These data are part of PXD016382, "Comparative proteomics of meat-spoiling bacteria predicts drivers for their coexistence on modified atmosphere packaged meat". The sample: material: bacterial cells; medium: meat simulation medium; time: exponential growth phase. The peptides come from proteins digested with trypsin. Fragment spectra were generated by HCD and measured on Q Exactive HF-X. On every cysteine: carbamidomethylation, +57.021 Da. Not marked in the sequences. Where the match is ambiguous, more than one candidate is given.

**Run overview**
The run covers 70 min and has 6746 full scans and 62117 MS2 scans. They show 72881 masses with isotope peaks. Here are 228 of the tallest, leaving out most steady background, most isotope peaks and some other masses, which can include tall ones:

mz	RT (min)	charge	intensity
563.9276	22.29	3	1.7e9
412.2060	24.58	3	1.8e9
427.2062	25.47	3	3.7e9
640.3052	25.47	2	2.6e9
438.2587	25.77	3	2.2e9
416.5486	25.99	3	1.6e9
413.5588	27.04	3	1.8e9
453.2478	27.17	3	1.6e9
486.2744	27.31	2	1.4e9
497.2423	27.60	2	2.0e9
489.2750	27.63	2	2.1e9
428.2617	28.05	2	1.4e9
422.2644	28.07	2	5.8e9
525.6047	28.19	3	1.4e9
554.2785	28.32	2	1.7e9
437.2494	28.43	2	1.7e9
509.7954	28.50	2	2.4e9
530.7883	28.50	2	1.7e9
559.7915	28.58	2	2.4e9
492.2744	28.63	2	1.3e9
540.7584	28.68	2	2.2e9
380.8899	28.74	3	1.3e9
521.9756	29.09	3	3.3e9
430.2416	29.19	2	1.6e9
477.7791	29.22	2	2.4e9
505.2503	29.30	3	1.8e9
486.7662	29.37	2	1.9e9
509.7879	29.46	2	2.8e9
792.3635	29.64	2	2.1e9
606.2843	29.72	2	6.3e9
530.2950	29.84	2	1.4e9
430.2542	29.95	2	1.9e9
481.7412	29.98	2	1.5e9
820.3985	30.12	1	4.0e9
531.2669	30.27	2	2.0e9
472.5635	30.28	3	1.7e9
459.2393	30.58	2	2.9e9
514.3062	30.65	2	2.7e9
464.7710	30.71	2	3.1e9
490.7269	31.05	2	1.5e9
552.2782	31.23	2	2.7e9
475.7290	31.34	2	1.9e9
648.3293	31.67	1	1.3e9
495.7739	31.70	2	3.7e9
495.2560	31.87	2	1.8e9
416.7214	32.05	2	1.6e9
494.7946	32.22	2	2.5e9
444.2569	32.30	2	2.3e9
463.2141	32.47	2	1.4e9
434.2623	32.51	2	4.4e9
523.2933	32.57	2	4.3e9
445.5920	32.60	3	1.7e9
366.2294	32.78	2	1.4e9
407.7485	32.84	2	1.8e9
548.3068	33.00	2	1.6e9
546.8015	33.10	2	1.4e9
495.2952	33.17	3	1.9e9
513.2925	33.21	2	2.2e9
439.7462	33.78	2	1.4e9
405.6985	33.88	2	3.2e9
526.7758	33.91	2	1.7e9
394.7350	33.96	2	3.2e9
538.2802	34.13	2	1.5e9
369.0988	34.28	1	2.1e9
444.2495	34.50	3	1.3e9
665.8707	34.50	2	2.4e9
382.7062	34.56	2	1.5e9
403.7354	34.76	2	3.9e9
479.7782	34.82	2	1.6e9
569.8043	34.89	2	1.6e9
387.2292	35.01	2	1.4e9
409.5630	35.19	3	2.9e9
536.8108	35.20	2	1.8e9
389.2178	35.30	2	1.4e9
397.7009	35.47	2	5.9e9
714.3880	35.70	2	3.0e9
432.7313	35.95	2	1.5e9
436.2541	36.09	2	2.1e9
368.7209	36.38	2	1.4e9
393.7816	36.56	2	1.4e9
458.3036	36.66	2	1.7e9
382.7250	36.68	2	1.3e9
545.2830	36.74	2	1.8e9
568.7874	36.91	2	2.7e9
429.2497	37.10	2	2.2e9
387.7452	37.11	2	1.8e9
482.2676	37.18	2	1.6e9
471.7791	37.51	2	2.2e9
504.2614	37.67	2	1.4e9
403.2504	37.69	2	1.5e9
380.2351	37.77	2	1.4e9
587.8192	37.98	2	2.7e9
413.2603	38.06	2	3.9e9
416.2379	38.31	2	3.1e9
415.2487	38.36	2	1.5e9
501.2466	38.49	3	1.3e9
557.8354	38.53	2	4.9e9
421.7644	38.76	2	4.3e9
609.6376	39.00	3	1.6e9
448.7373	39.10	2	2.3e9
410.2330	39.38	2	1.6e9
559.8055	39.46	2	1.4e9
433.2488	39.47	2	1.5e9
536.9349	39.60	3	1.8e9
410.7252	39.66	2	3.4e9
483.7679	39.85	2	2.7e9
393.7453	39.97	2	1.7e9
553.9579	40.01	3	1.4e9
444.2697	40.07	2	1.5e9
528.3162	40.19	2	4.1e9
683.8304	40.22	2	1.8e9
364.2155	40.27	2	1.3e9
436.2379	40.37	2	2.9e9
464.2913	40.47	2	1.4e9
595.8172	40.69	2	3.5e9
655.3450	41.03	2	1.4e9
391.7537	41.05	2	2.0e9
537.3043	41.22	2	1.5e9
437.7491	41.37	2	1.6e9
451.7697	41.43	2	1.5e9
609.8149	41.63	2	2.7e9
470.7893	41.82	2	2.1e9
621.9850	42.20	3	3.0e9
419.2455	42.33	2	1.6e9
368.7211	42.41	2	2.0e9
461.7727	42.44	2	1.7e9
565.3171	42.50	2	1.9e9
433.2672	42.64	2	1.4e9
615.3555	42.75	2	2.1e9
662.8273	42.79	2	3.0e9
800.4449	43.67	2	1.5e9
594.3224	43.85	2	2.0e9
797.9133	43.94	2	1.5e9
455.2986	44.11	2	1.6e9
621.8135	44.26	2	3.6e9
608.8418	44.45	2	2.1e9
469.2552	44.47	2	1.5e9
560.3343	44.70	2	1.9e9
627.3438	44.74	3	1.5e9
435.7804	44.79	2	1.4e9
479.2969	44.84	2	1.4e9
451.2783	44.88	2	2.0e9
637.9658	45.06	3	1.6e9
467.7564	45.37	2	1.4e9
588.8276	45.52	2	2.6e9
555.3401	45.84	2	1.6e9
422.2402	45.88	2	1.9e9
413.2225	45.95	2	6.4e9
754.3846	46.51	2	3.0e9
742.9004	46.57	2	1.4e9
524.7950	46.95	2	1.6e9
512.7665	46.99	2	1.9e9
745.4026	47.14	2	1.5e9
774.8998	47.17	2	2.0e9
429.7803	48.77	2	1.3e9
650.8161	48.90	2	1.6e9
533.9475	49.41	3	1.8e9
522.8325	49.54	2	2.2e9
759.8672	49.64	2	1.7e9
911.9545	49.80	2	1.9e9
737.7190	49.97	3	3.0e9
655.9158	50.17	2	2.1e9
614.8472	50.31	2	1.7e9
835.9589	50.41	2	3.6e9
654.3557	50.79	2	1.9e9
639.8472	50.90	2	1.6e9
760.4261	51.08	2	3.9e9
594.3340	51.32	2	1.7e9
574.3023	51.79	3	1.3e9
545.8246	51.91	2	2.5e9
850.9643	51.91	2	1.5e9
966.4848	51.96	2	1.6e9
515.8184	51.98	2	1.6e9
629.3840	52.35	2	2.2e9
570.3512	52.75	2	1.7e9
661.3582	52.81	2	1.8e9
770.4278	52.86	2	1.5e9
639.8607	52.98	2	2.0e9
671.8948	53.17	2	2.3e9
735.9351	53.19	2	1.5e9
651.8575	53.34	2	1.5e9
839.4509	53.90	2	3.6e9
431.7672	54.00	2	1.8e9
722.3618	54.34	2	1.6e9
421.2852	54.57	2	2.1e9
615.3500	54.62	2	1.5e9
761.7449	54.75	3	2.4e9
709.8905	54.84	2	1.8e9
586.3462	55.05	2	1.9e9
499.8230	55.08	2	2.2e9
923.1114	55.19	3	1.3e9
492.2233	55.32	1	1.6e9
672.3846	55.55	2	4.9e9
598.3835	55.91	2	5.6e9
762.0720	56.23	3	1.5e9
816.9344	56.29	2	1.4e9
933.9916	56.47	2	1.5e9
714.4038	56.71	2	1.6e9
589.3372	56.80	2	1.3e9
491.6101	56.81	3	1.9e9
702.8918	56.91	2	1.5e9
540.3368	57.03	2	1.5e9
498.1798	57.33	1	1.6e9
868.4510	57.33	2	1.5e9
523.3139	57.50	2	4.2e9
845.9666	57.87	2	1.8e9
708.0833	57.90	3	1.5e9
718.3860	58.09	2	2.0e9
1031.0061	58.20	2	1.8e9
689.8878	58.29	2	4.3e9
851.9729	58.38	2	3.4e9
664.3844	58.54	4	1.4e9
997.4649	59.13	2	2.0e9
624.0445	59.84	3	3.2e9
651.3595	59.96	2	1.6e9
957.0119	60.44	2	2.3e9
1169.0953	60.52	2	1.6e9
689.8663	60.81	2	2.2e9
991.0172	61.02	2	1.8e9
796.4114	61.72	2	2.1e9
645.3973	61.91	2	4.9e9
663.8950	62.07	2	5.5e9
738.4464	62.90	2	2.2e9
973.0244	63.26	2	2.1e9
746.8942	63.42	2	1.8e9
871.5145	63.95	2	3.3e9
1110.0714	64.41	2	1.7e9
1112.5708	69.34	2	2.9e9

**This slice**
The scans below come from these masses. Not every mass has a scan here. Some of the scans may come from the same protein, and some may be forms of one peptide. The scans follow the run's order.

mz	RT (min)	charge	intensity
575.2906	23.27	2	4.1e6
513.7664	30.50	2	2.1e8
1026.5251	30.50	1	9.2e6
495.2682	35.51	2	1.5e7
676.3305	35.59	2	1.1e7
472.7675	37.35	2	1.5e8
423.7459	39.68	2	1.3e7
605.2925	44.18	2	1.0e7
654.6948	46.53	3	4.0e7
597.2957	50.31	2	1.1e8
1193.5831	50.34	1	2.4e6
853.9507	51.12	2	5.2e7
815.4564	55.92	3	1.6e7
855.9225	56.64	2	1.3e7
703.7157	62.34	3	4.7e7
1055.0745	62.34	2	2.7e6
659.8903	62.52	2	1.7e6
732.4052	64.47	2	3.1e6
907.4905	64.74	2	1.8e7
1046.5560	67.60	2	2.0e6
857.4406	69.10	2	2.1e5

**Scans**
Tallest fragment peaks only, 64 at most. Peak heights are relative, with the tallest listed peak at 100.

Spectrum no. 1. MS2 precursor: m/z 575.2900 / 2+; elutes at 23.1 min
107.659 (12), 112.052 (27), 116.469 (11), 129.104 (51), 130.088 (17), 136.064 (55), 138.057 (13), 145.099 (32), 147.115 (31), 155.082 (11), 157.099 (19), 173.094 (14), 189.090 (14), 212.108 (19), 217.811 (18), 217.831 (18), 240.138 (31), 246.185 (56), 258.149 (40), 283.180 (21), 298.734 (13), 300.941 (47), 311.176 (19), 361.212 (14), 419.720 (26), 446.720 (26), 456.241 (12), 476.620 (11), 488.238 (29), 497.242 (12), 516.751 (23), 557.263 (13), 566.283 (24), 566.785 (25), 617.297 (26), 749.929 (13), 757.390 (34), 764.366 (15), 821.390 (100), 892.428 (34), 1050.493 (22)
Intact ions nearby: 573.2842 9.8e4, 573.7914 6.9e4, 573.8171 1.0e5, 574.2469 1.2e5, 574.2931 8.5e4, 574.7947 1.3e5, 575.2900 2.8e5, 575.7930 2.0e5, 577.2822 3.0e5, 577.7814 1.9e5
Assignment: VGTAGGM[Oxidation]QADVK 0.99
From: Purine nucleoside phosphorylase DeoD-type (deoD, A0A7Z8CX75)
Fragment assignments: 147.115 (y1), 246.185 (y2), 361.212 (y3), 764.366 (y7), 821.390 (y8), 892.428 (y9), 446.720 (y9++), 497.242 (y10++), 1050.493 (y11), 157.099 (b2), 258.149 (b3), 130.088 (y1-NH3), 757.390 (y8-CH4SO), 488.238 (y10-H2O++), 516.751 (y11-H2O++), 240.138 (b3-H2O), 311.176 (b4-H2O), 129.104 (a2), 566.283 (p-H2O++), 566.785 (p-NH3++), 145.099 (int(TA-CO)), 155.082 (int(TA-H2O)), 173.094 (int(TA))

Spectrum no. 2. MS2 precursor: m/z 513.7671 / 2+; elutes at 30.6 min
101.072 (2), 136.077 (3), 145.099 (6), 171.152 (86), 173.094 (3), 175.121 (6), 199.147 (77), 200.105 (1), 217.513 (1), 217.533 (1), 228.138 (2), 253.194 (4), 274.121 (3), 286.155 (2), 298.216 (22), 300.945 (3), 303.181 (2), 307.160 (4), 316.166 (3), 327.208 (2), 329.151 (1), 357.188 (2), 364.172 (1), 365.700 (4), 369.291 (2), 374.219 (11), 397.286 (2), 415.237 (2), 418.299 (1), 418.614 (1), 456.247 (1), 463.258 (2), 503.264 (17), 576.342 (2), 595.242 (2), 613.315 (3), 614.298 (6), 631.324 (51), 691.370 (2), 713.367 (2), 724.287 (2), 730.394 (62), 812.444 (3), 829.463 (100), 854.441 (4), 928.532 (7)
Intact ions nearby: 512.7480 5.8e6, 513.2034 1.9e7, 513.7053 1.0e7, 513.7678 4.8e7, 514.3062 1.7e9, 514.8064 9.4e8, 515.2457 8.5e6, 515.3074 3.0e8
Assignment: TAYDISTQK 0.90
From: Purine nucleoside phosphorylase DeoD-type (deoD, A0A7Z8CX75)
Fragment assignments: 463.258 (y4), 576.342 (y5), 691.370 (y6), 854.441 (y7), 173.094 (b2), 145.099 (a2), 101.072 (imm Q), 136.077 (imm Y)
Probably mixed in: VVVVQEAQR, charge 2, m/z 514.31; its peaks: 175.121 (y1), 199.147 (b2), 298.216 (b3), 303.181 (y2), 374.219 (y3), 397.286 (b4), 503.264 (y4), 631.324 (y5), 730.394 (y6), 829.463 (y7), 928.532 (y8)

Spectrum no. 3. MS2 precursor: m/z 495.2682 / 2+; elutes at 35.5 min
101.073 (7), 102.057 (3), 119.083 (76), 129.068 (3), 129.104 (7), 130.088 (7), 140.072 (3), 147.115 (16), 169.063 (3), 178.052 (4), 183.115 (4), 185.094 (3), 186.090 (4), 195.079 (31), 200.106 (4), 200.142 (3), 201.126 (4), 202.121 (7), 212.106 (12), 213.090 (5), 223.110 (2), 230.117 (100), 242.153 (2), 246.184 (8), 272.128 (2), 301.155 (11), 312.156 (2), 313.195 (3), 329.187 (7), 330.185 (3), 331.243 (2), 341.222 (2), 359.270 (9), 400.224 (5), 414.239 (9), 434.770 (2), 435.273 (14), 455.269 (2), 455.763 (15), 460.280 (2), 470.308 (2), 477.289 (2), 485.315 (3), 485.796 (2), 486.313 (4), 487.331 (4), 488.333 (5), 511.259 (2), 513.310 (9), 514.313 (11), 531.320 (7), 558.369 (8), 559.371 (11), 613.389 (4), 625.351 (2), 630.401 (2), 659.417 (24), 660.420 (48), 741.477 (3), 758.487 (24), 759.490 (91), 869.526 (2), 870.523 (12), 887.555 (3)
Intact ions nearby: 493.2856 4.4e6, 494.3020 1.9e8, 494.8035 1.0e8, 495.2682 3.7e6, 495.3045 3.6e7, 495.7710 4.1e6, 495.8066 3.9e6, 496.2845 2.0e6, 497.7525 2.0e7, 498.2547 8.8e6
Assignment: no confident match

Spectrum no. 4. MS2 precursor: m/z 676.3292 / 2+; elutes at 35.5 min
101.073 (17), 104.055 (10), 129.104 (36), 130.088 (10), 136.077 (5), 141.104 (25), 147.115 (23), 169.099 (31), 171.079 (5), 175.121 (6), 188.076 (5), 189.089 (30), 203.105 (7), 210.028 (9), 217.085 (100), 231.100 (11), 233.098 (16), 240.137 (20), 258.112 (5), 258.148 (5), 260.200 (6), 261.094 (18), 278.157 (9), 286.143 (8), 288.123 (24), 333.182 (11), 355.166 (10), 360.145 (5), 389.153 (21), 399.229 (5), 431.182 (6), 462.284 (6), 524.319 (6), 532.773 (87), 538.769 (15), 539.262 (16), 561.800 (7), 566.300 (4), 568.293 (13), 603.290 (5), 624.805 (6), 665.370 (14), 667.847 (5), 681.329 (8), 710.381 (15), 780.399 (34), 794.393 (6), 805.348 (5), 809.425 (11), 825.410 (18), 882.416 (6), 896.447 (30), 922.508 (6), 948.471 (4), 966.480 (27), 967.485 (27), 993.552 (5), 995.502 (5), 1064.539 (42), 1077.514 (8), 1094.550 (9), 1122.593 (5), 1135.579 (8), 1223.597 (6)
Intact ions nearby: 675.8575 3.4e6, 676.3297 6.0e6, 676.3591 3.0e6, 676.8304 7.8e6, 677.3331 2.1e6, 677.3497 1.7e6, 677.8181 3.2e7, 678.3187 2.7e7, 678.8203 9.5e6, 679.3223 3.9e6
Assignment: SEAPAADGETYIK 0.99
From: ABC transporter permease (CKN69_12500, A0A2R8A252)
Fragment assignments: 147.115 (y1), 260.200 (y2), 524.319 (y4), 710.381 (y6), 825.410 (y7), 896.447 (y8), 967.485 (y9), 1064.539 (y10), 532.773 (y10++), 1135.579 (y11), 568.293 (y11++), 217.085 (b2), 288.123 (b3), 129.104 (y1-H2O), 130.088 (y1-NH3), 189.089 (a2), 141.104 (int(AP-CO)), 169.099 (int(AP)), 240.137 (int(APA)), 258.112 (int(AAD)), 355.166 (int(PAAD)), 136.077 (imm Y)
Probably mixed in: TEEALKDVYER, charge 2, m/z 676.85; its peaks: 175.121 (y1), 231.100 (b2), 360.145 (b3), 431.182 (b4), 566.300 (y4), 681.329 (y5), 809.425 (y6), 922.508 (y7), 993.552 (y8), 1122.593 (y9)

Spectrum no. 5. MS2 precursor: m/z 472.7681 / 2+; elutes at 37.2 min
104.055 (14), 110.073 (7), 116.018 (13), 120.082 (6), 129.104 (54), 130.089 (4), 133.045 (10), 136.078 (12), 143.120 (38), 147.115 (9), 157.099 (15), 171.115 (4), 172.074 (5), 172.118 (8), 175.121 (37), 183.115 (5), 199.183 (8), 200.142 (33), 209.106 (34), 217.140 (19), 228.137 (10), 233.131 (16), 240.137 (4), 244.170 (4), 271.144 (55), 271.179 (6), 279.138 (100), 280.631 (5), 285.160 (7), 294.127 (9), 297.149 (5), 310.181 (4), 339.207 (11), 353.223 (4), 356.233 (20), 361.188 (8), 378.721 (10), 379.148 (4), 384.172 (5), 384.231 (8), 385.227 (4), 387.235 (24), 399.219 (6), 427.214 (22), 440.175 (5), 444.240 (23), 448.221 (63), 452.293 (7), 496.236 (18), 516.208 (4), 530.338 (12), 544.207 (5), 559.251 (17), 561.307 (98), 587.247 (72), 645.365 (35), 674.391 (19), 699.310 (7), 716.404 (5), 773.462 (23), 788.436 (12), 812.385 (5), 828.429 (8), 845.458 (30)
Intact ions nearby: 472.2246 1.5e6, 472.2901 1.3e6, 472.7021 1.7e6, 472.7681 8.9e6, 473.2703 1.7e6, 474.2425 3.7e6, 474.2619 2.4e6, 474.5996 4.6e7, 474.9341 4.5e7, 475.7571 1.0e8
Assignment: VGNILSADR 0.99
From: Purine nucleoside phosphorylase DeoD-type (deoD, A0A7Z8CX75)
Fragment assignments: 175.121 (y1), 361.188 (y3), 448.221 (y4), 561.307 (y5), 674.391 (y6), 788.436 (y7), 845.458 (y8), 157.099 (b2), 271.144 (b3), 384.231 (b4), 828.429 (y8-NH3), 129.104 (a2), 356.233 (a4), 285.160 (int(GNI))

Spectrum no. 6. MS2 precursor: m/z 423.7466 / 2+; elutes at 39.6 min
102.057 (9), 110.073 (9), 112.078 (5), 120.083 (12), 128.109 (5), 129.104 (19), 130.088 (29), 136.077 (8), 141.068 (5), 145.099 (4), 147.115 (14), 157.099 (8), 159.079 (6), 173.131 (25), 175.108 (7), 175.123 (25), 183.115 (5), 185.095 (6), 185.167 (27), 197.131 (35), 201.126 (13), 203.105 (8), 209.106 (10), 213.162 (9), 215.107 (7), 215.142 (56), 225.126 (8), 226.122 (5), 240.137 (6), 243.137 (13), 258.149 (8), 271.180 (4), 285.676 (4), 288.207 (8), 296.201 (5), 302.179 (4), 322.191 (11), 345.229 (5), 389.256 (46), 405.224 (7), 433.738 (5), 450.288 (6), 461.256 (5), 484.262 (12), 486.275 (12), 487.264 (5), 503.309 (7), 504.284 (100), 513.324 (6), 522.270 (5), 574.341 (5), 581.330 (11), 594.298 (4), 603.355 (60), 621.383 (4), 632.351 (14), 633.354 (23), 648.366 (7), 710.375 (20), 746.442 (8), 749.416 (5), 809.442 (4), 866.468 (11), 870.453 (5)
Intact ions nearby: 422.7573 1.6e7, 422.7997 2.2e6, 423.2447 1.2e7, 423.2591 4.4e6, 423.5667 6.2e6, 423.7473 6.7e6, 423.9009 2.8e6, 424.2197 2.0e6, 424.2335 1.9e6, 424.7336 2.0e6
Assignment: TIPYPQK 0.40 / ELVDTLR with an M+1 precursor 0.30
From: Uncharacterized protein (RAK27_05260, A0AAW9K479), if the peptide is right
Fragment assignments for the first candidate: 147.115 (y1), 632.351 (y5), 215.142 (b2), 130.088 (y1-NH3), 258.149 (y2-NH3), 197.131 (b2-H2O), 136.077 (imm Y)

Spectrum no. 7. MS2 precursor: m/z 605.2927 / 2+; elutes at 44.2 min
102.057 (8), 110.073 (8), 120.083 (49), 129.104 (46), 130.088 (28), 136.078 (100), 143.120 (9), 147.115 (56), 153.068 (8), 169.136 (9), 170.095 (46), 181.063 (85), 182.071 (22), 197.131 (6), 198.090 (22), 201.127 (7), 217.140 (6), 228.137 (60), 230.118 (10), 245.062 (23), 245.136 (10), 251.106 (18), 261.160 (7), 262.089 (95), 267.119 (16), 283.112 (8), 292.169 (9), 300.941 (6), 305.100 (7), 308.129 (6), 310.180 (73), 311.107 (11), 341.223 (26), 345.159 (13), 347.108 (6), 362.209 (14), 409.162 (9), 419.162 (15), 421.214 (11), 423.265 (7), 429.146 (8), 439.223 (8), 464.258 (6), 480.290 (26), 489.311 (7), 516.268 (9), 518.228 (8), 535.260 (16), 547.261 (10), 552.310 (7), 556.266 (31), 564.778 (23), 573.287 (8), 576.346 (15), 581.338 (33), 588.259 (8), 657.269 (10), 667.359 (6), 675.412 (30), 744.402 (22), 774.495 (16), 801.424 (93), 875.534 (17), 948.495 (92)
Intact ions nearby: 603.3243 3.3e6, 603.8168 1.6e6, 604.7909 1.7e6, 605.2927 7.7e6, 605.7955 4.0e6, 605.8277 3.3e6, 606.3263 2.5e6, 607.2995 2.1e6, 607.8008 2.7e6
Assignment: NM[Oxidation]FGYTGLYK 0.99
From: Purine nucleoside phosphorylase DeoD-type (deoD, A0A7Z8CX75)
Fragment assignments: 147.115 (y1), 310.180 (y2), 423.265 (y3), 480.290 (y4), 581.338 (y5), 744.402 (y6), 801.424 (y7), 948.495 (y8), 262.089 (b2), 409.162 (b3), 129.104 (y1-H2O), 130.088 (y1-NH3), 292.169 (y2-H2O), 198.090 (b2-CH4SO), 245.062 (b2-NH3), 345.159 (b3-CH4SO), 120.083 (imm F), 136.078 (imm Y)

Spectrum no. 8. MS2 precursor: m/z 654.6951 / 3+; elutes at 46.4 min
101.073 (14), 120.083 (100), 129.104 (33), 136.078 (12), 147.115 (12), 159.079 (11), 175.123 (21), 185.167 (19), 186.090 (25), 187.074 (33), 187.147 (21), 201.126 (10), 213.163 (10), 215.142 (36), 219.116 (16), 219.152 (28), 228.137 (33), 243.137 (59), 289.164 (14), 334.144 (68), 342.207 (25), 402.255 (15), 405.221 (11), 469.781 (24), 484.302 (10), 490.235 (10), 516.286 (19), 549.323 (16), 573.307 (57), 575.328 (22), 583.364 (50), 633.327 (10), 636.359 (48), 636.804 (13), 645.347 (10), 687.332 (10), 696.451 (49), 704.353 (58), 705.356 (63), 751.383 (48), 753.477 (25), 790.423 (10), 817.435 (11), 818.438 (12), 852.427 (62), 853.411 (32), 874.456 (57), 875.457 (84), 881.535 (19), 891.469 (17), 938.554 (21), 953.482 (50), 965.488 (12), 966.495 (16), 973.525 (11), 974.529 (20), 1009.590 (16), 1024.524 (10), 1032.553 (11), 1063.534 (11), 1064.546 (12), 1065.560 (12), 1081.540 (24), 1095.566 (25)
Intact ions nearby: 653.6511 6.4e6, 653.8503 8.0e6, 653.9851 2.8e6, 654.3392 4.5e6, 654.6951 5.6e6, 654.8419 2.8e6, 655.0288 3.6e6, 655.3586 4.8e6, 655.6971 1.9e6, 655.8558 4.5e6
Assignment: VRDIVLGQGATTDSFINR 0.99
From: Purine nucleoside phosphorylase DeoD-type (deoD, A0A7Z8CX75)
Fragment assignments: 175.123 (y1), 289.164 (y2), 402.255 (y3), 549.323 (y4), 636.359 (y5), 751.383 (y6), 852.427 (y7), 953.482 (y8), 1024.524 (y9), 1081.540 (y10), 583.364 (b5), 696.451 (b6), 753.477 (b7), 881.535 (b8), 938.554 (b9), 469.781 (b9++), 1009.590 (b10), 1063.534 (y10-H2O), 101.073 (imm Q), 120.083 (imm F), 1064.546 (y10-H2O isotope)
Probably mixed in: ITGFTTNPSLMK, charge 2, m/z 655.35; its peaks: 147.115 (y1), 215.142 (b2), 575.328 (y5), 790.423 (y7), 891.469 (y8), 1032.553 (b10), 1095.566 (y10)

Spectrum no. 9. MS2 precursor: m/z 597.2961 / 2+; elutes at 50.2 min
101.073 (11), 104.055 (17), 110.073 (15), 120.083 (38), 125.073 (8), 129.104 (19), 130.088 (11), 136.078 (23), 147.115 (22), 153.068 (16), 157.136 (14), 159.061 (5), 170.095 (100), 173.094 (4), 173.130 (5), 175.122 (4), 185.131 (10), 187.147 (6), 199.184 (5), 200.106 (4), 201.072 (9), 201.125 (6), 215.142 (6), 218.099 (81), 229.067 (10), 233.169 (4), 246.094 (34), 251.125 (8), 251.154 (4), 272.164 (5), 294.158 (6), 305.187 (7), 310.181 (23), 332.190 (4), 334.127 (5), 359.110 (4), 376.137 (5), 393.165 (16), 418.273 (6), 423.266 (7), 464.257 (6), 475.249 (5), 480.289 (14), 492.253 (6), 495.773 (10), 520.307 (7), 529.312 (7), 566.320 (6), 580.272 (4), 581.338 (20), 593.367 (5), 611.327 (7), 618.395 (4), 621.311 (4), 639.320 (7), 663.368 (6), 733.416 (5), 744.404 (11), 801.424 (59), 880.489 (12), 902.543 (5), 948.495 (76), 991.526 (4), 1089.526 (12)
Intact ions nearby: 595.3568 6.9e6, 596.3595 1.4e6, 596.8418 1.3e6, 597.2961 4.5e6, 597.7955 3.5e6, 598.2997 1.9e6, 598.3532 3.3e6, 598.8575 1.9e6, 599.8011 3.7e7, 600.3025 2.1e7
Relative to scan 7, this peptide measures about 15.99 Da lighter. The peaks in common include that scan's y1, y2, y3, y4, y5, y6, y7 and y8. Moved by the same mass: that scan's b2 to 246.094, b3 to 393.165.
Assignment: NMFGYTGLYK 0.99
From: Purine nucleoside phosphorylase DeoD-type (deoD, A0A7Z8CX75)
Fragment assignments: 147.115 (y1), 310.181 (y2), 423.266 (y3), 480.289 (y4), 581.338 (y5), 744.404 (y6), 801.424 (y7), 948.495 (y8), 246.094 (b2), 393.165 (b3), 129.104 (y1-H2O), 130.088 (y1-NH3), 229.067 (b2-NH3), 376.137 (b3-NH3), 218.099 (a2), 272.164 (int(TGL)), 104.055 (imm M), 120.083 (imm F), 136.078 (imm Y)

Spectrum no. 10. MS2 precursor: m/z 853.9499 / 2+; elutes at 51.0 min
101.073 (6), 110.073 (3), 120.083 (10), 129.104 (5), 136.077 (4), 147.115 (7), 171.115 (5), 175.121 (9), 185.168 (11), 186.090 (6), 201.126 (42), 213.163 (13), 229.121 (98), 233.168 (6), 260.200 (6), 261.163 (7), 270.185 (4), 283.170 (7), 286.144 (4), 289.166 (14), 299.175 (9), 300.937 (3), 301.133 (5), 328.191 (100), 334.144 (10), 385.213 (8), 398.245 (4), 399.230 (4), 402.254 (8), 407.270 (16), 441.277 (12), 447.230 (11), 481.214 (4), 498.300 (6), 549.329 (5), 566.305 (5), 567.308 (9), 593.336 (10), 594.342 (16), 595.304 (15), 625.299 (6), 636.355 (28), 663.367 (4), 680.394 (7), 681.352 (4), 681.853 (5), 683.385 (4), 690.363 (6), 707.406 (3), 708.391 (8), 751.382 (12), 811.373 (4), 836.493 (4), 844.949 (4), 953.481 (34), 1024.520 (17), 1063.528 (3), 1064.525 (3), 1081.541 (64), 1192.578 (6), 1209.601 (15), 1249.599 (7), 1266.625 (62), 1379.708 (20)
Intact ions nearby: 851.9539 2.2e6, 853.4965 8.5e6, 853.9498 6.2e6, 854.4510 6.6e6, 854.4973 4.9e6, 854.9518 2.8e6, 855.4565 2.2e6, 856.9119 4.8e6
Relative to scan 8, the neutral mass is about 255.18 Da lighter. The peaks in common include that scan's y1, y2, y3, y5, y6, y8, y9 and y10. Shifted by that mass: scan 8's b5 to 328.191 (b3 here), b6 to 441.277 (b4 here), b7 to 498.300 (b5 here), b9 to 683.385 (b7 here).
Assignment: DIVLGQGATTDSFINR 0.99
From: Purine nucleoside phosphorylase DeoD-type (deoD, A0A7Z8CX75)
Fragment assignments: 175.121 (y1), 289.166 (y2), 402.254 (y3), 636.355 (y5), 751.382 (y6), 953.481 (y8), 1024.520 (y9), 1081.541 (y10), 1209.601 (y11), 1266.625 (y12), 1379.708 (y13), 690.363 (y13++), 229.121 (b2), 328.191 (b3), 441.277 (b4), 498.300 (b5), 683.385 (b7), 1063.528 (y10-H2O), 1192.578 (y11-NH3), 1249.599 (y12-NH3), 625.299 (y12-NH3++), 681.352 (y13-H2O++), 201.126 (a2), 844.949 (p-H2O++), 171.115 (int(LG)), 185.168 (int(IV-CO)), 186.090 (int(GQ)), 213.163 (int(IV)), 233.168 (int(FI-CO)), 261.163 (int(FI)), 270.185 (int(VLG)), 299.175 (int(LGQ)), 398.245 (int(VLGQ)), 101.073 (imm Q), 120.083 (imm F), 681.853 (y13-H2O++ isotope), 1064.525 (y10-H2O isotope)

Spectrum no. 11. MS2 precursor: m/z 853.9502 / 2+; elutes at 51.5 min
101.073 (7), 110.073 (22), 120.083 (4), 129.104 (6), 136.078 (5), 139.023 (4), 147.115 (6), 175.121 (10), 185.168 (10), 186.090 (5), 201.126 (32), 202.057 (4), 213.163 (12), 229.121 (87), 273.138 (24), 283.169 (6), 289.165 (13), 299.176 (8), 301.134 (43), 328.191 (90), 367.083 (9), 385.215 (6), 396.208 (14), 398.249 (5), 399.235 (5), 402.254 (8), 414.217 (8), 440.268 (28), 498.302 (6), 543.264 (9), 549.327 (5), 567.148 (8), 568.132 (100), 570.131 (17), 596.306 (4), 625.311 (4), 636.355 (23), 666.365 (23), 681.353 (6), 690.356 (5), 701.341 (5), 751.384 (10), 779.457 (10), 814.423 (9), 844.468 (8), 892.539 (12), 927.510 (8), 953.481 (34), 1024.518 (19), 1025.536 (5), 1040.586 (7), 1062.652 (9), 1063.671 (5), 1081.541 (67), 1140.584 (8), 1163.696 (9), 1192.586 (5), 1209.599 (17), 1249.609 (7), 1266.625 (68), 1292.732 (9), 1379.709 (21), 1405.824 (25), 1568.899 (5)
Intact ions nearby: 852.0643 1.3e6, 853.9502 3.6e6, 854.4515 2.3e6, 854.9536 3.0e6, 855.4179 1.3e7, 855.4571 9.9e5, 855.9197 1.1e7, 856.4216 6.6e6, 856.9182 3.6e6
Same precursor as scan 10 and at about the same time. Recurring here: that scan's y6, y8, y9, y10, y11, y12, y13 and y13++.
Assignment: DIVLGQGATTDSFINR 0.99
From: Purine nucleoside phosphorylase DeoD-type (deoD, A0A7Z8CX75)
Fragment assignments: 175.121 (y1), 289.165 (y2), 402.254 (y3), 549.327 (y4), 636.355 (y5), 751.384 (y6), 953.481 (y8), 1024.518 (y9), 1081.541 (y10), 1209.599 (y11), 1266.625 (y12), 1379.709 (y13), 690.356 (y13++), 229.121 (b2), 328.191 (b3), 498.302 (b5), 681.353 (y13-H2O++), 201.126 (a2), 185.168 (int(IV-CO)), 186.090 (int(GQ)), 213.163 (int(IV)), 299.176 (int(LGQ)), 101.073 (imm Q), 120.083 (imm F)
Probably mixed in: HYLETGILLPEPPAR, charge 2, m/z 853.48; its peaks: 301.134 (b2), 414.217 (b3), 440.268 (y4), 543.264 (b4), 666.365 (y6), 779.457 (y7), 814.423 (b7), 892.539 (y8), 927.510 (b8), 1040.586 (b9), 1163.696 (y11), 1292.732 (y12), 1405.824 (y13)

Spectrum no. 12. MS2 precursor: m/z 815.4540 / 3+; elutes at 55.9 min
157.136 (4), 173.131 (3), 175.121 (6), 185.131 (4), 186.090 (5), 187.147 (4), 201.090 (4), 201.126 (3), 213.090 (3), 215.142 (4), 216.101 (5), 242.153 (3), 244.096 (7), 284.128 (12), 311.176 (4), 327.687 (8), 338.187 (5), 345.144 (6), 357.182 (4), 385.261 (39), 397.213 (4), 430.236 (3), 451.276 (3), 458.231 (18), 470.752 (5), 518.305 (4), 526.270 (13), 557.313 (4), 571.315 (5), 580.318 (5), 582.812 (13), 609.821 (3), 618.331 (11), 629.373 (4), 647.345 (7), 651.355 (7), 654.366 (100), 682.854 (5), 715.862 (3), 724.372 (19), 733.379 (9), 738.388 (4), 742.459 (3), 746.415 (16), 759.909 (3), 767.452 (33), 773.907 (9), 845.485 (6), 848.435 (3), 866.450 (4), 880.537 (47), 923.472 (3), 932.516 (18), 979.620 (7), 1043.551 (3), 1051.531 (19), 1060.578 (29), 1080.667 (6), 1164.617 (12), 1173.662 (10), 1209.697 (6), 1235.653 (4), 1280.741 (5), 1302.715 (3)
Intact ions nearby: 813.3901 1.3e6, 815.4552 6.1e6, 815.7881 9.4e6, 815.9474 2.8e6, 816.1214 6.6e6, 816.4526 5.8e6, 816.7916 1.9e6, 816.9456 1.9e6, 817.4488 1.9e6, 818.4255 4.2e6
Assignment: SIHIEASQGQIAETVLLPGDPLR 0.99
From: Purine nucleoside phosphorylase DeoD-type (deoD, A0A7Z8CX75)
Fragment assignments: 175.121 (y1), 385.261 (y3), 557.313 (y5), 654.366 (y6), 327.687 (y6++), 767.452 (y7), 880.537 (y8), 1209.697 (y11), 1280.741 (y12), 201.126 (b2), 338.187 (b3), 451.276 (b4), 580.318 (b5), 651.355 (b6), 738.388 (b7), 866.450 (b8), 923.472 (b9), 1051.531 (b10), 526.270 (b10++), 1164.617 (b11), 582.812 (b11++), 1235.653 (b12), 618.331 (b12++), 682.854 (b13++), 733.379 (b14++), 848.435 (b8-H2O), 609.821 (b12-NH3++), 724.372 (b14-H2O++), 773.907 (b15-H2O++), 173.131 (a2), 157.136 (int(IA-CO)), 185.131 (int(IA)), 186.090 (int(QG)), 201.090 (int(EA)), 213.090 (int(DP)), 216.101 (int(SQ)), 242.153 (int(QI))
Probably mixed in: ITNEIQSVVETELR, charge 2, m/z 815.95; its peaks: 215.142 (b2), 458.231 (b4), 571.315 (b5), 647.345 (y5), 746.415 (y6), 845.485 (y7), 932.516 (y8), 1060.578 (y9), 1173.662 (y10), 1302.715 (y11)

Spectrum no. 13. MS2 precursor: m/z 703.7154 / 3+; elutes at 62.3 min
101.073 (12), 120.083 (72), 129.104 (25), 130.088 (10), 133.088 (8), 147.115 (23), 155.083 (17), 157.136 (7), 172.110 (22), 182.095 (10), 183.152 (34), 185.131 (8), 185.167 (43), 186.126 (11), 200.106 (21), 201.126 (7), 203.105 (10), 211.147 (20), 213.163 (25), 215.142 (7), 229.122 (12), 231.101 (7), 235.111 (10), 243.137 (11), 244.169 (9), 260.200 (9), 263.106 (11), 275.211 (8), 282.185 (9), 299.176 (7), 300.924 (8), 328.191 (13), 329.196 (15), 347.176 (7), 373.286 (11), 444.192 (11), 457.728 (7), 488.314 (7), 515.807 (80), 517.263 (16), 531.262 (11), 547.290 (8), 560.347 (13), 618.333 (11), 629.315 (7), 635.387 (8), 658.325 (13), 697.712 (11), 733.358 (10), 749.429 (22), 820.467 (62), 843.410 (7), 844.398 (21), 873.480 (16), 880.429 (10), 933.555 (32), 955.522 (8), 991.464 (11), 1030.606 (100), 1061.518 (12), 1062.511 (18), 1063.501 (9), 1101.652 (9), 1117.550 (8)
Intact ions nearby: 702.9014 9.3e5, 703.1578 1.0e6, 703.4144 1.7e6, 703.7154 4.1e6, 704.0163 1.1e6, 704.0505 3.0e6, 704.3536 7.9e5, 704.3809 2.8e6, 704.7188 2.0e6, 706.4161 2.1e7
Assignment: QAFDGKVDFAPLANFDLLK 0.99
From: Purine nucleoside phosphorylase DeoD-type (deoD, A0A7Z8CX75)
Fragment assignments: 147.115 (y1), 260.200 (y2), 373.286 (y3), 488.314 (y4), 635.387 (y5), 749.429 (y6), 820.467 (y7), 933.555 (y8), 1030.606 (y9), 515.807 (y9++), 1101.652 (y10), 955.522 (y17++), 200.106 (b2), 347.176 (b3), 129.104 (y1-H2O), 130.088 (y1-NH3), 182.095 (b2-H2O), 444.192 (b4-H2O), 629.315 (b6-H2O), 843.410 (b8-H2O), 844.398 (b8-NH3), 991.464 (b9-NH3), 1061.518 (b10-H2O), 1062.511 (b10-NH3), 531.262 (b10-H2O++), 101.073 (a1), 172.110 (a2), 697.712 (p-H2O+++), 157.136 (int(LA-CO)), 183.152 (int(PL-CO)), 185.131 (int(LA)), 186.126 (int(GK)), 201.126 (int(DL-CO)), 211.147 (int(PL)), 229.122 (int(DL)), 235.111 (int(FD-CO)), 263.106 (int(FD)), 282.185 (int(APL)), 299.176 (int(LAN)), 658.325 (int(PLANFD)), 120.083 (imm F)

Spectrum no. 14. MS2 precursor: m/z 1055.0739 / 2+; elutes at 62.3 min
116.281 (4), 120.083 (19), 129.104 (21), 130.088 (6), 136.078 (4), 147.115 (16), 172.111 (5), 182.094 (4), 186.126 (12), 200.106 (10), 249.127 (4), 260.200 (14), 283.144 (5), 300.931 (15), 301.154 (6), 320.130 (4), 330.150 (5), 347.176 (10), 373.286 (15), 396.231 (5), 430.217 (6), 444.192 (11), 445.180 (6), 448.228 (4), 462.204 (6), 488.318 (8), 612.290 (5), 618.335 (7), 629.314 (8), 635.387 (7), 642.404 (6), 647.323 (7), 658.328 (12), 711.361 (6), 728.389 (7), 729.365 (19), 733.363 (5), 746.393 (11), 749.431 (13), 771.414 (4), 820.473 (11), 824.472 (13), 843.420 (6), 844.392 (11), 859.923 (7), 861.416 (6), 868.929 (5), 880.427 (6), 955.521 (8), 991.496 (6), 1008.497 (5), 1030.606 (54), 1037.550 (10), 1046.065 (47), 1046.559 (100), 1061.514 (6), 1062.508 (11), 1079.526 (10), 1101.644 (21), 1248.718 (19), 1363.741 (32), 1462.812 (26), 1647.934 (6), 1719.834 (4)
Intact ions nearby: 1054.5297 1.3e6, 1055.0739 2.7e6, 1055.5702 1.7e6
Same neutral mass as scan 13, in a different charge state and at about the same time. The peaks in common include scan 13's y3, y4, y5, y6, y7, y9, y10 and y17++.
Assignment: QAFDGKVDFAPLANFDLLK 0.99
From: Purine nucleoside phosphorylase DeoD-type (deoD, A0A7Z8CX75)
Fragment assignments: 147.115 (y1), 260.200 (y2), 373.286 (y3), 488.318 (y4), 635.387 (y5), 749.431 (y6), 820.473 (y7), 1030.606 (y9), 1101.644 (y10), 1248.718 (y11), 1363.741 (y12), 1462.812 (y13), 1647.934 (y15), 824.472 (y15++), 955.521 (y17++), 200.106 (b2), 347.176 (b3), 462.204 (b4), 647.323 (b6), 746.393 (b7), 861.416 (b8), 1008.497 (b9), 1079.526 (b10), 868.929 (b16++), 129.104 (y1-H2O), 130.088 (y1-NH3), 182.094 (b2-H2O), 330.150 (b3-NH3), 444.192 (b4-H2O), 445.180 (b4-NH3), 629.314 (b6-H2O), 728.389 (b7-H2O), 729.365 (b7-NH3), 843.420 (b8-H2O), 844.392 (b8-NH3), 1061.514 (b10-H2O), 1062.508 (b10-NH3), 1719.834 (b16-NH3), 859.923 (b16-H2O++), 172.111 (a2), 1046.065 (p-H2O++), 1046.559 (p-NH3++), 186.126 (int(GK)), 301.154 (int(DGK)), 320.130 (int(FDG)), 396.231 (int(PLAN)), 448.228 (int(FDGK)), 658.328 (int(PLANFD)), 120.083 (imm F)

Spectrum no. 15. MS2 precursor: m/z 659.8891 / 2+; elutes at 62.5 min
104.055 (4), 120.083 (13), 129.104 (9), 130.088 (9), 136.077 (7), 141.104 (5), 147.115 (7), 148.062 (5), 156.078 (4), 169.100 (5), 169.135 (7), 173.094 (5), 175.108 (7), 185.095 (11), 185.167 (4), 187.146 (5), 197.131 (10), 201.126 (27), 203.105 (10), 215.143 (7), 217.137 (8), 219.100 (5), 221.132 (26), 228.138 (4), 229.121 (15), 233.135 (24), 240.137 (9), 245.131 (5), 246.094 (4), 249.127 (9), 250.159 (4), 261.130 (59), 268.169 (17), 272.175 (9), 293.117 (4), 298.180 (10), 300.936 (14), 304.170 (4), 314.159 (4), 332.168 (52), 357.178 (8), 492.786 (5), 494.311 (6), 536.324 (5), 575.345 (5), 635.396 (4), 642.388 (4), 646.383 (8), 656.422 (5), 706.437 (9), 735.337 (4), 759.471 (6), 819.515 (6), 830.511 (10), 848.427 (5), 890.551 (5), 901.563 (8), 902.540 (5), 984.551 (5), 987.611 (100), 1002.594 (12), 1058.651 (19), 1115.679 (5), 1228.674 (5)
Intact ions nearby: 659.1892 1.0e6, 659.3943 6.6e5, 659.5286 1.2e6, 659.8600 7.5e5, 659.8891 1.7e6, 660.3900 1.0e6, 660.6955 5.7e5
Assignment: M[Oxidation]LAPALAVFLTR 0.99
From: ABC transporter permease (CKN69_12500, A0A2R8A252)
Fragment assignments: 536.324 (y4), 635.396 (y5), 706.437 (y6), 819.515 (y7), 890.551 (y8), 987.611 (y9), 494.311 (y9++), 1058.651 (y10), 261.130 (b2), 332.168 (b3), 197.131 (b2-CH4SO), 268.169 (b3-CH4SO), 314.159 (b3-H2O), 233.135 (a2), 304.170 (a3), 141.104 (int(AP-CO)), 169.100 (int(AP)), 187.146 (int(LT-CO)), 215.143 (int(LT)), 240.137 (int(APA)), 104.055 (imm M), 120.083 (imm F)

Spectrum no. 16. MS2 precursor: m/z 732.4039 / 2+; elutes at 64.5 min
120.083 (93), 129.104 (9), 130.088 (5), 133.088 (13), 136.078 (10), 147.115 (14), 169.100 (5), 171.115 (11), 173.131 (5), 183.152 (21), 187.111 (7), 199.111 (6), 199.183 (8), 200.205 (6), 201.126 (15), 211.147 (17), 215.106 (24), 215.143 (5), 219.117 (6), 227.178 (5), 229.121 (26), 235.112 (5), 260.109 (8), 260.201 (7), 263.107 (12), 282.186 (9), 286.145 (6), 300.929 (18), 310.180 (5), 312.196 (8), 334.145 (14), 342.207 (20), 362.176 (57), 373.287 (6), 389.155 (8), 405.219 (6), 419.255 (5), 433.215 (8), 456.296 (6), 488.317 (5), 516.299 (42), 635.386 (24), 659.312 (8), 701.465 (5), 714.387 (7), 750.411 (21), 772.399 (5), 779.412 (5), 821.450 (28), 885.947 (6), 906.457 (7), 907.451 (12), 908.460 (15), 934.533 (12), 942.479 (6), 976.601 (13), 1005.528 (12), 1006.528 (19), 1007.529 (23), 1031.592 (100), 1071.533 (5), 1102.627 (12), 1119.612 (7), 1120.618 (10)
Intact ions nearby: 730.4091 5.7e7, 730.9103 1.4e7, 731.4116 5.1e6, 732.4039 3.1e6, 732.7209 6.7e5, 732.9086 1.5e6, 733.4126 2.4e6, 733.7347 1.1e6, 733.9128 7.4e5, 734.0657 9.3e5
Compared with scan 13, this peptide measures about 645.33 Da lighter. Recurring here: that scan's y1, y2, y3, y4 and y5.
Assignment: VDFAPLAN[Deamidated]FDLLK 0.99
From: Purine nucleoside phosphorylase DeoD-type (deoD, A0A7Z8CX75)
Fragment assignments: 147.115 (y1), 260.201 (y2), 373.287 (y3), 488.317 (y4), 635.386 (y5), 750.411 (y6), 821.450 (y7), 934.533 (y8), 1031.592 (y9), 516.299 (y9++), 1102.627 (y10), 215.106 (b2), 362.176 (b3), 433.215 (b4), 714.387 (b7), 129.104 (y1-H2O), 130.088 (y1-NH3), 187.111 (a2), 405.219 (a4), 169.100 (int(AP)), 183.152 (int(PL-CO)), 199.183 (int(LL-CO)), 201.126 (int(DL-CO)), 211.147 (int(PL)), 219.117 (int(FA)), 227.178 (int(LL)), 229.121 (int(DL)), 235.112 (int(DF-CO)), 263.107 (int(DF)), 282.186 (int(APL)), 334.145 (int(DFA)), 342.207 (int(DLL)), 659.312 (int(PLAN[Deamidated]FD)), 120.083 (imm F)

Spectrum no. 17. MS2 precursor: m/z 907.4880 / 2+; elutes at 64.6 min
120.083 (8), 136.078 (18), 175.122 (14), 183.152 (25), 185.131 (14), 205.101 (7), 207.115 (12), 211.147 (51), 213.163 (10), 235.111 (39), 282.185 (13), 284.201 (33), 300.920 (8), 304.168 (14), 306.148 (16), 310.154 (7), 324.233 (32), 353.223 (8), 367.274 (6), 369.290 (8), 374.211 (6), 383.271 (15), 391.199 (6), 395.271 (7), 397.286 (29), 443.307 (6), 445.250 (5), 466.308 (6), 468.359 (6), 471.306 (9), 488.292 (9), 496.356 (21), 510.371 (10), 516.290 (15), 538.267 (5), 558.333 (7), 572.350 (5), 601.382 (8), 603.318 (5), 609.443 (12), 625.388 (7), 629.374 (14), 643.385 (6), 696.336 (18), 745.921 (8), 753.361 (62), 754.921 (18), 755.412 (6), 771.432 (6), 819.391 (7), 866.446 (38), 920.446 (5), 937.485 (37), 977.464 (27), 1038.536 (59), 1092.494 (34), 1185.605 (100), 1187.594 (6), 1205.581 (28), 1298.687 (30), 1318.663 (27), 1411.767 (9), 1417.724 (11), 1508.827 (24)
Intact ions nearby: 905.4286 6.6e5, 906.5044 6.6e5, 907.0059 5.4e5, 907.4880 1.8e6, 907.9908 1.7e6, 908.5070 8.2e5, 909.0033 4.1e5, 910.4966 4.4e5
Assignment: YAAPLIFTALGGTFSER 0.99
From: ABC transporter permease (CKN69_12500, A0A2R8A252)
Fragment assignments: 175.122 (y1), 304.168 (y2), 391.199 (y3), 538.267 (y4), 696.336 (y6), 753.361 (y7), 866.446 (y8), 937.485 (y9), 1038.536 (y10), 1185.605 (y11), 1298.687 (y12), 1411.767 (y13), 1508.827 (y14), 754.921 (y14++), 235.111 (b2), 306.148 (b3), 516.290 (b5), 629.374 (b6), 745.921 (y14-H2O++), 207.115 (a2), 488.292 (a5), 601.382 (a6), 183.152 (int(PL-CO)), 185.131 (int(AL)), 211.147 (int(PL)), 282.185 (int(APL)), 324.233 (int(PLI)), 353.223 (int(AAPL)), 395.271 (int(APLI)), 471.306 (int(PLIF)), 572.350 (int(PLIFT)), 643.385 (int(PLIFTA)), 120.083 (imm F), 136.078 (imm Y)

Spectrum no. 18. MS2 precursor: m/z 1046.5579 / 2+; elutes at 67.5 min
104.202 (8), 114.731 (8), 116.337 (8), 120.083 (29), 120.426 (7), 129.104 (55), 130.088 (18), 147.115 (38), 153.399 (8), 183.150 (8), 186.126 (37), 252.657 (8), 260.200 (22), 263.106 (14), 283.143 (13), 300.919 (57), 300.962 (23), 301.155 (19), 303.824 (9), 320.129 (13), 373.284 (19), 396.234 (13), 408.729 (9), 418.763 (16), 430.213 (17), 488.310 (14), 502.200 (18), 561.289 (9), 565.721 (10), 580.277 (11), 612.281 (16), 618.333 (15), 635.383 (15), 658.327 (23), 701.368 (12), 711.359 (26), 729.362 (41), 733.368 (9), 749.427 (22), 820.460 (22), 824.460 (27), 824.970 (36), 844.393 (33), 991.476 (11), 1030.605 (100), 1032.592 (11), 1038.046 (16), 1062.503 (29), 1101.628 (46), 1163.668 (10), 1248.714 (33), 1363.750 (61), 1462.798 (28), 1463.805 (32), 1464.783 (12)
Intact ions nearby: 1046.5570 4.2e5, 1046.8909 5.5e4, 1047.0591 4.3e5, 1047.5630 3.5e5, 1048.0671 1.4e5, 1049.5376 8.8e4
Relative to scan 13, the neutral mass is about 17.02 Da lighter. Recurring here: that scan's y2, y3, y4, y5, y6, y7, y9 and y10.
Assignment: [Gln->pyro-Glu]-QAFDGKVDFAPLANFDLLK 0.99
From: Purine nucleoside phosphorylase DeoD-type (deoD, A0A7Z8CX75)
Fragment assignments: 147.115 (y1), 260.200 (y2), 373.284 (y3), 488.310 (y4), 635.383 (y5), 749.427 (y6), 820.460 (y7), 1030.605 (y9), 1101.628 (y10), 1248.714 (y11), 1363.750 (y12), 1462.798 (y13), 824.460 (y15++), 502.200 (b5), 729.362 (b7), 844.393 (b8), 991.476 (b9), 1062.503 (b10), 580.277 (b11++), 129.104 (y1-H2O), 130.088 (y1-NH3), 612.281 (b6-H2O), 711.359 (b7-H2O), 701.368 (a7), 1038.046 (p-NH3++), 186.126 (int(GK)), 263.106 (int(FD)), 301.155 (int(DGK)), 320.129 (int(FDG)), 658.327 (int(PLANFD)), 120.083 (imm F), 1463.805 (y13 isotope)

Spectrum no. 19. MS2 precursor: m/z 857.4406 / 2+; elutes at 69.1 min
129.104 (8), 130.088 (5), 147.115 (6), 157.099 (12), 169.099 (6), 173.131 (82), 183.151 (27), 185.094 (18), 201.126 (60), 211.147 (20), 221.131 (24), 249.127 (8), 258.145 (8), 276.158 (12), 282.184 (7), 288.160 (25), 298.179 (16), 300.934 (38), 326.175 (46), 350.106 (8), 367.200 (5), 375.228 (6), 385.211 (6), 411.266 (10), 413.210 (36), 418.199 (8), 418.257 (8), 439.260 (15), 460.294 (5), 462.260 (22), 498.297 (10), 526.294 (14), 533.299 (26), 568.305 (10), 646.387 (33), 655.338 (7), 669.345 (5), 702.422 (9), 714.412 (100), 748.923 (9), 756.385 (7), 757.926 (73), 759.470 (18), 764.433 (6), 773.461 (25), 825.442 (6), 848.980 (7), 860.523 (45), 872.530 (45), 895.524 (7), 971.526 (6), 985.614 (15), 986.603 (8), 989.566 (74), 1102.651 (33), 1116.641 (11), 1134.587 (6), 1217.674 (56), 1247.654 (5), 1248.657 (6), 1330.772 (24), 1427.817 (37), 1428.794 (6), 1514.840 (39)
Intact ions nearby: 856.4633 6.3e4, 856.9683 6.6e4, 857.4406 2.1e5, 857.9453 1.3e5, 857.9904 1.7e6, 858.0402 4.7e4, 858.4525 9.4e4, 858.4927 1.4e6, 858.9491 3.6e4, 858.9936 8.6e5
Assignment: TFSDM[Oxidation]MIVALETALR 0.60 / TFSDMM[Oxidation]IVALETALR 0.30
From: Purine nucleoside phosphorylase DeoD-type (deoD, A0A7Z8CX75)
Fragment assignments for the first candidate: 460.294 (y4), 702.422 (y6), 773.461 (y7), 872.530 (y8), 985.614 (y9), 249.127 (b2), 221.131 (a2), 825.442 (p-CH4SO++)
Probably mixed in: TVSPLDIETIIASVEK, charge 2, m/z 857.99; its peaks: 147.115 (y1), 201.126 (b2), 276.158 (y2), 288.160 (b3), 375.228 (y3), 385.211 (b4), 462.260 (y4), 498.297 (b5), 533.299 (y5), 646.387 (y6), 759.470 (y7), 860.523 (y8), 989.566 (y9), 1102.651 (y10), 1217.674 (y11), 1427.817 (y13), 1514.840 (y14)

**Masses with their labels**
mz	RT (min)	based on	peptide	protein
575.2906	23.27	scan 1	VGTAGGM[Oxidation]QADVK	deoD
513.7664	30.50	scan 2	TAYDISTQK	deoD
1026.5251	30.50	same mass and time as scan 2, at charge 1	TAYDISTQK	deoD
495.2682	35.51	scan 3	not assigned	-
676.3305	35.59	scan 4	SEAPAADGETYIK	ABC transporter permease (A0A2R8A252)
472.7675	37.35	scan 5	VGNILSADR	deoD
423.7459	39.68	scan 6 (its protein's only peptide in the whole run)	TIPYPQK (only a guess)	Uncharacterized protein (A0AAW9K479), if the peptide is right (rests on one peptide)
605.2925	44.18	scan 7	NM[Oxidation]FGYTGLYK	deoD
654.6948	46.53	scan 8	VRDIVLGQGATTDSFINR	deoD
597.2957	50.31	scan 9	NMFGYTGLYK	deoD
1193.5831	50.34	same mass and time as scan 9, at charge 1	NMFGYTGLYK	deoD
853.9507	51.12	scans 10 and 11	DIVLGQGATTDSFINR	deoD
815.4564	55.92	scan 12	SIHIEASQGQIAETVLLPGDPLR	deoD
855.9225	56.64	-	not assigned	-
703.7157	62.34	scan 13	QAFDGKVDFAPLANFDLLK	deoD
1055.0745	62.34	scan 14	QAFDGKVDFAPLANFDLLK	deoD
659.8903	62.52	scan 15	M[Oxidation]LAPALAVFLTR	ABC transporter permease (A0A2R8A252)
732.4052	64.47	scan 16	VDFAPLAN[Deamidated]FDLLK	deoD
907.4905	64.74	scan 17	YAAPLIFTALGGTFSER	ABC transporter permease (A0A2R8A252)
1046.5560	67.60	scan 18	[Gln->pyro-Glu]-QAFDGKVDFAPLANFDLLK	deoD
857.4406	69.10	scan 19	TFSDM[Oxidation]MIVALETALR (site uncertain)	deoD

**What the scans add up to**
- Scans 1, 2, 5, 7, 8, 9, 10, 11, 12, 13, 14, 16, 18 and 19: 10 peptides of Purine nucleoside phosphorylase DeoD-type (deoD, A0A7Z8CX75). These scans cover residues 2-24, 44-53, 88-145, 151-159 and 220-234 of its 236 residues.
- Scans 4, 15 and 17: 3 peptides of ABC transporter permease (CKN69_12500, A0A2R8A252). These scans cover residues 17-33, 106-117 and 305-317 of its 319 residues.